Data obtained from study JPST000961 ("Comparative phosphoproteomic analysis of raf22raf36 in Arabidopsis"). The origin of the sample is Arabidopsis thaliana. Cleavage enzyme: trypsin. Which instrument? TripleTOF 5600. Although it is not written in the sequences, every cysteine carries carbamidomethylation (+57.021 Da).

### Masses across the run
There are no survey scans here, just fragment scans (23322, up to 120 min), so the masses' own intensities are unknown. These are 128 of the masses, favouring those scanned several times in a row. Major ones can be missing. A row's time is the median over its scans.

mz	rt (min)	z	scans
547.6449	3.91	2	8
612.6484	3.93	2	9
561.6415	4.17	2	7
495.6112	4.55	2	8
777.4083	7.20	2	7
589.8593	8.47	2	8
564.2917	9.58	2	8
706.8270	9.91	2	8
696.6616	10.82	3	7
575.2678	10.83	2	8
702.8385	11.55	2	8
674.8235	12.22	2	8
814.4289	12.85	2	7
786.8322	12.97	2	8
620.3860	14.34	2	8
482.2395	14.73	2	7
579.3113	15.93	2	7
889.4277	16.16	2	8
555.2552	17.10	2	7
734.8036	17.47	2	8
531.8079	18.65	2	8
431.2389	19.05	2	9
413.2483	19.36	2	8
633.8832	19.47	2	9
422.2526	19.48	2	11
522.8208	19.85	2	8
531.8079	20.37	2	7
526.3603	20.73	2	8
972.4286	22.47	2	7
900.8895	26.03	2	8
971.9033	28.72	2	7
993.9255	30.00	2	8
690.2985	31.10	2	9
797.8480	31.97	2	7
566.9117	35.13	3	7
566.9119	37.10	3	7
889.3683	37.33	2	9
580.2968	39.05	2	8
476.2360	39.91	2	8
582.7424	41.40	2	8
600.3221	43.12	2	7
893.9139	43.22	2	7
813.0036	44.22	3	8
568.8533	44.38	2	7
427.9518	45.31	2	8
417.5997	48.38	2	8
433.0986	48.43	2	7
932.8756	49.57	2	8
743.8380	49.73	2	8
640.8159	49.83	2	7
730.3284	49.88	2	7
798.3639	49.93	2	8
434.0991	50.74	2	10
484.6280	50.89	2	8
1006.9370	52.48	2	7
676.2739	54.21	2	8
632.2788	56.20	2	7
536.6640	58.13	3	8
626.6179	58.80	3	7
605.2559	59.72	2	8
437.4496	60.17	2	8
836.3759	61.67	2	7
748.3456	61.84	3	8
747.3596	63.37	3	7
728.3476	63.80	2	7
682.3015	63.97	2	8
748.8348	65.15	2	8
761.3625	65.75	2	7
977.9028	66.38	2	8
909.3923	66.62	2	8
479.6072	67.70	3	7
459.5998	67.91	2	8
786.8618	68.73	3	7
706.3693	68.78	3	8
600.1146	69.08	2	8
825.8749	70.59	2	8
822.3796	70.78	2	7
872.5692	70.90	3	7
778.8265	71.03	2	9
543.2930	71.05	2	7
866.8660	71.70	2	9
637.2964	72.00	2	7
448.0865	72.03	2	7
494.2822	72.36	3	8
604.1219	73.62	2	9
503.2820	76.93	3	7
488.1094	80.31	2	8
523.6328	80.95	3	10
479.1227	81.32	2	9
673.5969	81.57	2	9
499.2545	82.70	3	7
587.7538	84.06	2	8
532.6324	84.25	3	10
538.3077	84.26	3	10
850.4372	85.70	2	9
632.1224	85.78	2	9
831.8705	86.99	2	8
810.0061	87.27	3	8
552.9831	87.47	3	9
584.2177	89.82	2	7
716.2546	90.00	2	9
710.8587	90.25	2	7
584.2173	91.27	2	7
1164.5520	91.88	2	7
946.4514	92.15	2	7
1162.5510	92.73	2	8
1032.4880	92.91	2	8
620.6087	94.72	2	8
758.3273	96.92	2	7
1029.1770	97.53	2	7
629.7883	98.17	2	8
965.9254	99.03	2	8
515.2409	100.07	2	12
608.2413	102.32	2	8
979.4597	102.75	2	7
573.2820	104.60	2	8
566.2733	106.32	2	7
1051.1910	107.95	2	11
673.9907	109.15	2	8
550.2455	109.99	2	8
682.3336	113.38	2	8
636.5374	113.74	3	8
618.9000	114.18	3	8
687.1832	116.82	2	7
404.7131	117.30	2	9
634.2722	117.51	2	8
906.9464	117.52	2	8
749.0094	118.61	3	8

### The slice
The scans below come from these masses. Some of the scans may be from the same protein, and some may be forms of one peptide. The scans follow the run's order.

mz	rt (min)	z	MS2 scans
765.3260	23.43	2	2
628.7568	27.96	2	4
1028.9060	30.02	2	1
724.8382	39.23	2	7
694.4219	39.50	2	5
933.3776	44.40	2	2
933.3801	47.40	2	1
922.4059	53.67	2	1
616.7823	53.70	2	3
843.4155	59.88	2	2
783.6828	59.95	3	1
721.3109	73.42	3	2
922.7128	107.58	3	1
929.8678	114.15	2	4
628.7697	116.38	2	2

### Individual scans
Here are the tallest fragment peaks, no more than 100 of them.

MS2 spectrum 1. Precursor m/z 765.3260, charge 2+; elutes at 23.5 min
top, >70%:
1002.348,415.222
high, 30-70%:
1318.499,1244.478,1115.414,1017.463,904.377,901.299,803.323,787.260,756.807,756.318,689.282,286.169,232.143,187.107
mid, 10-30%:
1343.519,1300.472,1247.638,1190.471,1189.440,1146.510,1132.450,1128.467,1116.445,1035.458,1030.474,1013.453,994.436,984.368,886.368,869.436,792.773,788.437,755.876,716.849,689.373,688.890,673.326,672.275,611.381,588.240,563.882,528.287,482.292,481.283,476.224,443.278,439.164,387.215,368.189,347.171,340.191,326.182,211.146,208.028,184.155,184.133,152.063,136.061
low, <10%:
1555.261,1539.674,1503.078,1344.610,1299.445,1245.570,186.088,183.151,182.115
Labelled peaks: 232.143 y2 +GR; 347.171 y3 +D; 787.260 y7; 901.299 y8 +N; 1002.348 y9 +T; 1244.478 y11 +EL; 672.275 y12^2 +V; 187.107 b2 +SV; 415.222 b4 +VE; 689.282 y7-98; 803.323 y8-98; 904.377 y9-98; 1017.463 y10-98; 1146.510 y11-98; 1245.570 y12-98; 869.436 b9-18; 756.318 precursor-18^2; 756.807 precursor-17^2
Peptide matches:
* SVVELTNGSS(ph)EDGR (more likely than not)
* SVVELTNGS(ph)SEDGR (less likely)
Localization is not certain.
Source protein: Oligouridylate-binding protein 1A (UBP1A, Q9SYG4)

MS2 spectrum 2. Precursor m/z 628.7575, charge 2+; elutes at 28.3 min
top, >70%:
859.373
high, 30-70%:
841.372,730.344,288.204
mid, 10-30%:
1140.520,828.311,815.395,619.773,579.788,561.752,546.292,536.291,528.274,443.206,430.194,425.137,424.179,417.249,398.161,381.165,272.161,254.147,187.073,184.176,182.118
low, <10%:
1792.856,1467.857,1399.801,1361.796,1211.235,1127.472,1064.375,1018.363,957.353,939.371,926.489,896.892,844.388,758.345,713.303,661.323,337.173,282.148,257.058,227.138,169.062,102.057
Labelled peaks: 288.204 y2 +IR; 417.249 y3 +E; 546.292 y4 +E; 661.323 y5 +D; 828.311 y6 +S(ph); 957.353 y7 +E; 1127.472 y9 +GI; 187.073 b2 +EG; 528.274 y4-18; 730.344 y6-98; 859.373 y7-98; 430.194 y7-98^2; 169.062 b2-18; 282.148 b3-18; 1064.375 b9-18; 102.057 a1; 272.161 a3
Peptide matches:
* EGIES(ph)DEEIR (almost certain)
Source protein: Transcription factor HY5 (HY5, O24646)

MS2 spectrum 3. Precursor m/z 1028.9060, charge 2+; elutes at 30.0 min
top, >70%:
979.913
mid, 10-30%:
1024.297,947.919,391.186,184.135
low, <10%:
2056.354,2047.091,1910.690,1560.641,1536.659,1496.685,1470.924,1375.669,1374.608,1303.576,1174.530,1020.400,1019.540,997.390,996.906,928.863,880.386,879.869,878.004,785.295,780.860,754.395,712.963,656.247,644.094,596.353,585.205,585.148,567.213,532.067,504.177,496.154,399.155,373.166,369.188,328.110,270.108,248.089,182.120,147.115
Labelled peaks: 147.115 y1 +K; 391.186 y3 +ED; 754.395 y6 +HLI; 1174.530 y10; 1303.576 y11 +E; 1374.608 y12 +A; 780.860 y14^2 +GE; 928.863 y16^2 +S(ph)E; 1910.690 b17; 373.166 y3-18; 1496.685 y14-64; 879.869 y16-98^2; 270.108 b3-98; 399.155 b4-98; 585.205 b6-98; 656.247 b7-98; 785.295 b8-98; 979.913 precursor-98^2; 996.906 precursor-64^2; 1020.400 precursor-17^2
Peptide matches:
* AES(ph)EGEAEGM(ox)ESHLIEDK (almost certain)
Source protein: hypothetical protein (AT9943_LOCUS19176, A0A7G2FEQ1)

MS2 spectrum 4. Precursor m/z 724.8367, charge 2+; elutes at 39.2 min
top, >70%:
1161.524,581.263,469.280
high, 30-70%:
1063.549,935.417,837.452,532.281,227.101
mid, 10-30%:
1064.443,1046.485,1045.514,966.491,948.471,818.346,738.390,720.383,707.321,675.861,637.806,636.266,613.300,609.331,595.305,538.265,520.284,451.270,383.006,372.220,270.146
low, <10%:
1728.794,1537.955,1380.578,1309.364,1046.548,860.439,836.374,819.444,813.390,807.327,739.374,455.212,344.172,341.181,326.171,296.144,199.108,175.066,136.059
Labelled peaks: 372.220 y4; 469.280 y5 +P; 636.266 y6 +S(ph); 707.321 y7 +A; 935.417 y9 +VE; 1161.524 y11 +PE; 581.263 y11^2; 637.806 y12^2 +L; 813.390 b8; 609.331 y7-98; 738.390 y8-98; 818.346 y8-18; 837.452 y9-98; 966.491 y10-98; 1063.549 y11-98; 532.281 y11-98^2; 270.146 b3-18; 595.305 b6-18; 675.861 precursor-98^2; 199.108 internal PE-28; 227.101 internal PE; 326.171 internal PEV; 455.212 internal PEVE
Peptide matches:
* SSLPEVEAS(ph)PPAGK (almost certain)
Source protein: Dynein light chain (DL4005W, Q84VW0)

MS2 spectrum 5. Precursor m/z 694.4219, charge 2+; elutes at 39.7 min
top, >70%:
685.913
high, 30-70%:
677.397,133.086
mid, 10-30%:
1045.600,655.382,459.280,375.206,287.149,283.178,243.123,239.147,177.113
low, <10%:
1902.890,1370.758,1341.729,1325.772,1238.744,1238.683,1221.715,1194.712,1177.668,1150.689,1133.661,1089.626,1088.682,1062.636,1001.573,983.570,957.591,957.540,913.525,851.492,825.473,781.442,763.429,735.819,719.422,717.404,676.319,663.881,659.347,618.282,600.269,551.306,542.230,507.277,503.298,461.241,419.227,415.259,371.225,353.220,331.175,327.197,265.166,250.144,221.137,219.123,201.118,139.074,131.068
Labelled peaks: none
Peptide matches: not identified

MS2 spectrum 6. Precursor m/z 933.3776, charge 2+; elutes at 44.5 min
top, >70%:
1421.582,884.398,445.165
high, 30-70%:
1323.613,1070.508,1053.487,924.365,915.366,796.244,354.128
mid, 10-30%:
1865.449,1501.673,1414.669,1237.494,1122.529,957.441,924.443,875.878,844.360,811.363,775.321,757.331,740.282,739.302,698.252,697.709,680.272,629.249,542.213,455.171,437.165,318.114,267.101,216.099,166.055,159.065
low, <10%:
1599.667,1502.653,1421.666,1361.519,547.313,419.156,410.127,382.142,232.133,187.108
Labelled peaks: 166.055 y1 +M(ox); 267.101 y2 +T; 354.128 y3 +S; 796.244 y7; 1237.494 y11; 1421.582 y13 +PS; 445.165 b4; 542.213 b5 +P; 629.249 b6 +S; 844.360 b8 +QS; 957.441 b9 +I; 1070.508 b10 +I; 1599.667 b15; 437.165 y4-18; 811.363 y8-98; 924.443 y9-98; 1323.613 y13-98; 739.302 b7-18; 740.282 b7-17; 1053.487 b10-17; 1414.669 b14-98; 1501.673 b15-98; 884.398 precursor-98^2; 924.365 precursor-18^2; 216.099 internal NT
Peptide matches:
* DNNTPSQSIISS(ph)STSTM(ox) (more likely than not)
* DNNTPSQSIIS(ph)SSTSTM(ox) (less likely)
* DNNTPSQSIISSS(ph)TSTM(ox) (less likely)
* DNNTPSQSIISSST(ph)STM(ox) (less likely)
Localization is not certain.
Source protein: 26S proteasome non-ATPase regulatory subunit 3 homolog A (RPN3A, Q9LNU4)

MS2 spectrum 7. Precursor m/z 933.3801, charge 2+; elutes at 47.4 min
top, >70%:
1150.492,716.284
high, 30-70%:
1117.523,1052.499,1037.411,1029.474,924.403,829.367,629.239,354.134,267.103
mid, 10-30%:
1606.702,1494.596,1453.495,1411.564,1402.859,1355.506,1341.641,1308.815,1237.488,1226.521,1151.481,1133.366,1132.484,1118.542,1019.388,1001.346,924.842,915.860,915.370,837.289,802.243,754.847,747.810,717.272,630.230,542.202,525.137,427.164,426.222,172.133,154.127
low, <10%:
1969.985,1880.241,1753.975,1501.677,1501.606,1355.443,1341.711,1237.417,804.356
Labelled peaks: 267.103 y2 +TM(ox); 354.134 y3 +S; 629.239 y6 +SST; 716.284 y7 +S; 829.367 y8 +I; 1029.474 y10 +SI; 1341.641 y13 +PSQ; 525.137 b4; 837.289 b7 +PSQ; 1037.411 b9 +SI; 1150.492 b10 +I; 1237.488 b11 +S; 1411.564 b13 +SS; 427.164 b4-98; 1019.388 b9-18; 1052.499 b10-98; 1132.484 b10-18; 1494.596 b14-18; 1501.677 b15-98
Peptide matches:
* DNNT(ph)PSQSIISSSTSTM(ox) (almost certain)
Source protein: 26S proteasome non-ATPase regulatory subunit 3 homolog A (RPN3A, Q9LNU4)

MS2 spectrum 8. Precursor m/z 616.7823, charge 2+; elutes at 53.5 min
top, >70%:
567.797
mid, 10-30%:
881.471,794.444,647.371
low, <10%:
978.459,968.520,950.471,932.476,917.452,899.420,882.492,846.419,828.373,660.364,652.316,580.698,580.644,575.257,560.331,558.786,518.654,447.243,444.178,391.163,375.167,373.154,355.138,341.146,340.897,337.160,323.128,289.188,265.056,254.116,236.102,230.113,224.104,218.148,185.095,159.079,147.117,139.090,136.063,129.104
Labelled peaks: 218.148 y2 +AK; 289.188 y3 +A; 560.331 y6 +ISA; 647.371 y7 +S; 794.444 y8 +F; 881.471 y9 +S; 968.520 y10 +S; 265.056 b2 +S(ph)P; 129.104 y1-18; 254.116 b3-98; 341.146 b4-98; 575.257 b6-98; 917.452 b10-98; 567.797 precursor-98^2; 230.113 internal SAA
Peptide matches:
* S(ph)PSSFSISAAAK (highly likely)
* SPS(ph)SFSISAAAK (less likely)
Localization is not certain.
Source protein: Zinc-finger homeodomain protein 5 (ZHD5, Q9FRL5)

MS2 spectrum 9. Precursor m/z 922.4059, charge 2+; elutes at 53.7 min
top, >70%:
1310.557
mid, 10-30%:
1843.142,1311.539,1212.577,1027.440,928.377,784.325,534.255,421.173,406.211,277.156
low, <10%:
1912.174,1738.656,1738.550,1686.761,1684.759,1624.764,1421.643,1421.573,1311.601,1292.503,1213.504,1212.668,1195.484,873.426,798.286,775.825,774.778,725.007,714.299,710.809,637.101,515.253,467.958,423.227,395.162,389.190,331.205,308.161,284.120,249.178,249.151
Labelled peaks: 928.377 y8; 1027.440 y9 +V; 1213.504 y11 +GE; 1310.557 y12 +P; 784.325 y14^2 +EQ; 277.156 b2 +LY; 534.255 b4 +EQ; 515.253 y5-98; 1195.484 y11-18; 1212.577 y12-98; 1421.573 y13-17; 710.809 y13-18^2; 775.825 y14-17^2; 873.426 precursor-98^2; 421.173 internal YEQ
Peptide matches:
* LYEQPGEVDSLDS(ph)PSK (more likely than not)
Source protein: Alpha/beta-Hydrolases superfamily protein (At4g25770, F4JTD8), if the peptide is right

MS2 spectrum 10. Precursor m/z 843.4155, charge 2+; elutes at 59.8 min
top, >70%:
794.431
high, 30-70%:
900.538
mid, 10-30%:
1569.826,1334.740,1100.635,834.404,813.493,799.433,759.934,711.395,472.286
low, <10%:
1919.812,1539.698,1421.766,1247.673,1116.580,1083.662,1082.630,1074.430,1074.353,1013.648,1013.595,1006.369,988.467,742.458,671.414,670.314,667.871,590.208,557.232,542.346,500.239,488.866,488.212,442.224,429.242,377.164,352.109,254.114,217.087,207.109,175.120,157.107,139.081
Relative to scan 8, the neutral mass is about 453.27 Da heavier. Shifted by that mass: scan 8's y2 to 671.414 (y6 here), y3 to 742.458 (y7 here), y6 to 1013.595 (y10 here), y7 to 1100.635 (y11 here), y9 to 1334.740 (y13 here).
Labelled peaks: 175.120 y1 +R; 472.286 y4 +PTV; 671.414 y6 +AK; 742.458 y7 +A; 813.493 y8 +A; 900.538 y9 +S; 1013.595 y10 +I; 1100.635 y11 +S; 1334.740 y13 +SF; 667.871 y13^2; 1421.766 y14 +S; 711.395 y14^2; 157.107 y1-18; 1082.630 y11-18; 254.114 b3-98; 488.212 b5-98; 988.467 b11-98; 1116.580 b12-98; 794.431 precursor-98^2; 834.404 precursor-18^2
Peptide matches:
* S(ph)PSSFSISAAAKPTVR (almost certain)
Source protein: Zinc-finger homeodomain protein 5 (ZHD5, Q9FRL5)

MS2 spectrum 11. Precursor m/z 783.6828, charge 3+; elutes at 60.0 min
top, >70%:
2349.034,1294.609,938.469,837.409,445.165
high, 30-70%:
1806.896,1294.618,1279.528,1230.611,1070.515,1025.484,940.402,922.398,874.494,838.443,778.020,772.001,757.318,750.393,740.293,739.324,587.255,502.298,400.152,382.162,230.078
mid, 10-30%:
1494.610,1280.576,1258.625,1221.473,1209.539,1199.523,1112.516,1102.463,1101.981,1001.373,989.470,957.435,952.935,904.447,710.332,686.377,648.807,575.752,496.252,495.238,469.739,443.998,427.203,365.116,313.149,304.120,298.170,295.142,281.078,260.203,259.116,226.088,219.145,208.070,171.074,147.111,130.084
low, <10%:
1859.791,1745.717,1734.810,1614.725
Against scan 7, the neutral mass is about 483.28 Da heavier. Moved by the same mass: scan 7's y2 to 750.393 (y6 here), y3 to 837.409 (y7 here), y6 to 1112.516 (y10 here).
Labelled peaks: 147.111 y1 +K; 502.298 y4 +QNL; 750.393 y6 +TM(ox); 837.409 y7 +S; 938.469 y8 +T; 469.739 y8^2; 1025.484 y9 +S; 1112.516 y10 +S; 1279.528 y11 +S(ph); 952.935 y17^2; 230.078 b2 +DN; 445.165 b4 +NT; 757.318 b7 +PSQ; 957.435 b9 +SI; 1070.515 b10 +I; 130.084 y1-17; 1294.618 y12-98; 1806.896 y17-98; 740.293 b7-17; 940.402 b9-17; 1494.610 b14-18; 778.020 precursor-17^3; 2349.034 precursor
Peptide matches:
* DNNTPSQSIIS(ph)SSTSTM(ox)QNLK (more likely than not)
* DNNTPSQSIISS(ph)STSTM(ox)QNLK (less likely)
Localization is not certain.
Source protein: 26S proteasome non-ATPase regulatory subunit 3 homolog A (RPN3A, Q9LNU4)

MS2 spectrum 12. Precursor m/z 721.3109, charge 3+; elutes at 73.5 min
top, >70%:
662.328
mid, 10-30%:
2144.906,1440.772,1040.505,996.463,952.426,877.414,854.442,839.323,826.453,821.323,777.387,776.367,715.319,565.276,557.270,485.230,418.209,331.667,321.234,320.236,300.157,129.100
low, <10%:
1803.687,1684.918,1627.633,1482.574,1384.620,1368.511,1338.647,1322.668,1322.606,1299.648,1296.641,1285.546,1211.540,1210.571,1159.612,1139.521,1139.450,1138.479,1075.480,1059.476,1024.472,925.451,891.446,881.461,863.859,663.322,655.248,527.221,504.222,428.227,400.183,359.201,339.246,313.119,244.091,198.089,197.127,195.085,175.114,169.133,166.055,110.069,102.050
Labelled peaks: 418.209 y4; 565.276 y5 +F; 662.328 y6 +P; 331.667 y6^2; 776.367 y7 +N; 877.414 y8 +T; 1024.472 y9 +M(ox); 359.201 b3 +RTT; 655.248 b5 +S(ph)E; 839.323 b7 +PS; 952.426 b8 +L; 1138.479 b10 +AD; 504.222 y9-17^2; 1075.480 y10-64; 428.227 b4-98; 557.270 b5-98; 821.323 b7-18; 854.442 b8-98; 1040.505 b10-98; 1482.574 b13-18; 863.859 b15-18^2; 715.319 precursor-18^3; 300.157 internal LAD
Peptide matches:
* RTTS(ph)EPSLADM(ox)TNPFGGER (highly likely)
* RTT(ph)SEPSLADM(ox)TNPFGGER (less likely)
* RT(ph)TSEPSLADM(ox)TNPFGGER (less likely)
Localization is not certain.
Source protein: SNAP25 homologous protein SNAP33 (SNAP33, Q9S7P9)

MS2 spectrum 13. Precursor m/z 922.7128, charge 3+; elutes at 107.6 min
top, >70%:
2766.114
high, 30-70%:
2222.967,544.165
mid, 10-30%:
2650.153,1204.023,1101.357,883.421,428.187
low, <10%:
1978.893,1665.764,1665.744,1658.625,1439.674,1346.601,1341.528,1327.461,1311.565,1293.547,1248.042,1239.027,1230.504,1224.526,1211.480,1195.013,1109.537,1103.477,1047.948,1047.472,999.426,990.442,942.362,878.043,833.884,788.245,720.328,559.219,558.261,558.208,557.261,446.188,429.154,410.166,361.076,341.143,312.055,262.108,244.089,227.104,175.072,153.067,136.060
Labelled peaks: 544.165 y5; 788.245 y7 +DE; 1101.357 y10 +PSE; 1327.461 y12 +PE; 942.362 y17^2; 883.421 b8; 1224.526 b11 +PED; 1311.565 b12 +S; 1439.674 b13 +K; 720.328 b13^2; 1665.764 b15 +PE; 1978.893 b18 +PSE; 1047.472 b19^2 +D; 2222.967 b20 +E; 1204.023 b22^2 +PS; 175.072 y2-98; 262.108 y3-98; 446.188 y5-98; 1293.547 b12-18; 1103.477 b20-17^2; 1195.013 b22-18^2; 1239.027 b23-17^2; 2766.114 precursor; 227.104 internal EP; 557.261 internal PEDSK; 558.208 internal PSEDE
Peptide matches:
* KPNPSETEPEDSKPEPSEDEPSSS(ph)S (more likely than not)
* KPNPSETEPEDSKPEPSEDEPSSSS(ph) (less likely)
* KPNPSETEPEDSKPEPSEDEPSS(ph)SS (less likely)
Localization is not certain.
Source protein: Probable protein phosphatase 2C 21 (PPC4-2, O81716)

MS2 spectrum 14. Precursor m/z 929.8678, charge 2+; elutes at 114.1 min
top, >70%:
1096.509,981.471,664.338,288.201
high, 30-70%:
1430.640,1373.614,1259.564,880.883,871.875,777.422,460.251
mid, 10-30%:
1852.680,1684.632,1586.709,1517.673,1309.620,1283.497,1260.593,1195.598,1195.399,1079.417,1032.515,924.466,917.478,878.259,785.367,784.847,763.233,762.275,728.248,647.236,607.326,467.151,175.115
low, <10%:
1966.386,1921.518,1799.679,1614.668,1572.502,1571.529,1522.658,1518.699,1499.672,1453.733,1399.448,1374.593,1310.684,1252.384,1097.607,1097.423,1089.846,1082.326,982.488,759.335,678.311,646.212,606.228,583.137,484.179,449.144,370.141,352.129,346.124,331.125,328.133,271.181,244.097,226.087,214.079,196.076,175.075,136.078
Labelled peaks: 288.201 y2 +LR; 460.251 y4 +GD; 607.326 y5 +F; 664.338 y6 +G; 777.422 y7 +L; 924.466 y8 +M(ox); 981.471 y9 +G; 1096.509 y10 +D; 1259.564 y11 +Y; 1373.614 y12 +N; 1430.640 y13 +G; 1517.673 y14 +S; 759.335 y14^2; 175.075 b2 +SS; 763.233 b7; 878.259 b8 +D; 1082.326 b10 +GM(ox); 1195.399 b11 +L; 1571.529 b15; 1684.632 b16 +L; 271.181 y2-17; 917.478 y9-64; 1032.515 y10-64; 1309.620 y12-64; 678.311 y12-18^2; 1499.672 y14-18; 1586.709 y15-98; 244.097 b3-98; 331.125 b4-98; 583.137 b6-17; 1097.423 b11-98; 880.883 precursor-98^2; 136.078 Imm-Y
Peptide matches:
* SSS(ph)SGNYDGM(ox)LGFGDLR (more likely than not)
* SS(ph)SSGNYDGM(ox)LGFGDLR (less likely)
* S(ph)SSSGNYDGM(ox)LGFGDLR (less likely)
Localization is not certain.
Source protein: Protein PAT1 homolog (PAT1, Q0WPK4)

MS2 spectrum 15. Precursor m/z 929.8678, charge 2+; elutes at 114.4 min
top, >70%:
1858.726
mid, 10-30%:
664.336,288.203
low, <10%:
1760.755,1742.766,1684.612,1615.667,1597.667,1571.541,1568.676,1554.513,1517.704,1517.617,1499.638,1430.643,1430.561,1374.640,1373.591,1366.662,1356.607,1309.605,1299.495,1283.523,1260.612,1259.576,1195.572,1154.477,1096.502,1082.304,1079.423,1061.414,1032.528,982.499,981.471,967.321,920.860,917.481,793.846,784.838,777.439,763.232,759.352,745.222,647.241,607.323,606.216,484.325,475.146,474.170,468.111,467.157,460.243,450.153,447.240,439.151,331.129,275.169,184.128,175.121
Labelled peaks: 175.121 y1 +R; 288.203 y2 +L; 460.243 y4 +GD; 607.323 y5 +F; 664.336 y6 +G; 777.439 y7 +L; 981.471 y9 +GM(ox); 1096.502 y10 +D; 1259.576 y11 +Y; 1373.591 y12 +N; 1430.643 y13 +G; 759.352 y14^2 +S; 763.232 b7; 1082.304 b10 +DGM(ox); 1571.541 b15; 1684.612 b16 +L; 917.481 y9-64; 1195.572 y11-64; 1356.607 y12-17; 1499.638 y14-18; 793.846 y15-98^2; 331.129 b4-98; 468.111 b5-18; 745.222 b7-18; 1554.513 b15-17; 920.860 precursor-18^2; 1858.726 precursor
Peptide matches:
* SSS(ph)SGNYDGM(ox)LGFGDLR (about even)
* SSSS(ph)GNYDGM(ox)LGFGDLR (about even)
* SS(ph)SSGNYDGM(ox)LGFGDLR (less likely)
* S(ph)SSSGNYDGM(ox)LGFGDLR (less likely)
Localization is not certain.
Source protein: Protein PAT1 homolog (PAT1, Q0WPK4)

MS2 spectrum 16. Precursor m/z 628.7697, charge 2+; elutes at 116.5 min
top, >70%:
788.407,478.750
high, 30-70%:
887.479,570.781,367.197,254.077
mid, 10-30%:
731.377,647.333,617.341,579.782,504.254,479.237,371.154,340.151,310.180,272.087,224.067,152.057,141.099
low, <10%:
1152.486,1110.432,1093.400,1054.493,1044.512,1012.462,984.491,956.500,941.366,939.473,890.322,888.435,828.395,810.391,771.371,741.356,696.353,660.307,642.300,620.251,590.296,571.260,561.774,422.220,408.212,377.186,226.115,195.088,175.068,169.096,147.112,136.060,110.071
Labelled peaks: 147.112 y1 +K; 310.180 y2 +Y; 367.197 y3 +G; 504.254 y4 +H; 617.341 y5 +L; 731.377 y6 +N; 788.407 y7 +G; 887.479 y8 +V; 571.260 y10^2 +SS(ph); 1110.432 b10; 771.371 y7-17; 956.500 y9-98; 478.750 y9-98^2; 272.087 b3-98; 371.154 b4-98; 1012.462 b10-98; 1093.400 b10-17; 175.068 a2; 579.782 precursor-98^2; 620.251 precursor-17^2; 195.088 internal HG; 110.071 Imm-H
Peptide matches:
* DSS(ph)VGNLHGYK (more likely than not)
* DS(ph)SVGNLHGYK (less likely)
Localization is not certain.
Source protein: RAF-like serine/threonine-protein kinase 20 (RAF20, Q9SAJ2)

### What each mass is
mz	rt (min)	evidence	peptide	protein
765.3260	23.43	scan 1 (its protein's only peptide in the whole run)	SVVELTNGSS(ph)EDGR (site uncertain)	UBP1A (rests on one peptide)
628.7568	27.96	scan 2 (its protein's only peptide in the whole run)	EGIES(ph)DEEIR	HY5 (rests on one peptide)
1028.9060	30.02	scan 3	AES(ph)EGEAEGM(ox)ESHLIEDK	hypothetical protein (A0A7G2FEQ1)
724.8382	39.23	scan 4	SSLPEVEAS(ph)PPAGK	Dynein light chain (Q84VW0)
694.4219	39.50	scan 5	unassigned	-
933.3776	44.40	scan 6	DNNTPSQSIISS(ph)STSTM(ox) (site uncertain)	RPN3A
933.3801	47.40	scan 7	DNNT(ph)PSQSIISSSTSTM(ox)	RPN3A
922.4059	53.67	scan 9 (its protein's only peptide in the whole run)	LYEQPGEVDSLDS(ph)PSK (uncertain)	Alpha/beta-Hydrolases superfamily protein (F4JTD8), if the peptide is right (rests on one peptide)
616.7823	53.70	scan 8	S(ph)PSSFSISAAAK (site uncertain)	ZHD5
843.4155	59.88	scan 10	S(ph)PSSFSISAAAKPTVR	ZHD5
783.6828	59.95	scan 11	DNNTPSQSIIS(ph)SSTSTM(ox)QNLK (site uncertain)	RPN3A
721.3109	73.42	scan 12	RTTS(ph)EPSLADM(ox)TNPFGGER (site uncertain)	SNAP33
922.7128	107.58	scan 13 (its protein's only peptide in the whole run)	KPNPSETEPEDSKPEPSEDEPSSS(ph)S (site uncertain)	PPC4-2 (rests on one peptide)
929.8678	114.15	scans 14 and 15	SSS(ph)SGNYDGM(ox)LGFGDLR (site uncertain)	PAT1
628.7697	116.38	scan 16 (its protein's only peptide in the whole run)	DSS(ph)VGNLHGYK (site uncertain)	RAF20 (rests on one peptide)

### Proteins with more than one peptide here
- Scans 6, 7 and 11: 2 peptides of 26S proteasome non-ATPase regulatory subunit 3 homolog A (RPN3A, Q9LNU4). These scans cover residues 9-29 of its 488 residues.
- Scans 8 and 10: 2 peptides of Zinc-finger homeodomain protein 5 (ZHD5, Q9FRL5). These scans cover residues 60-75 of its 309 residues.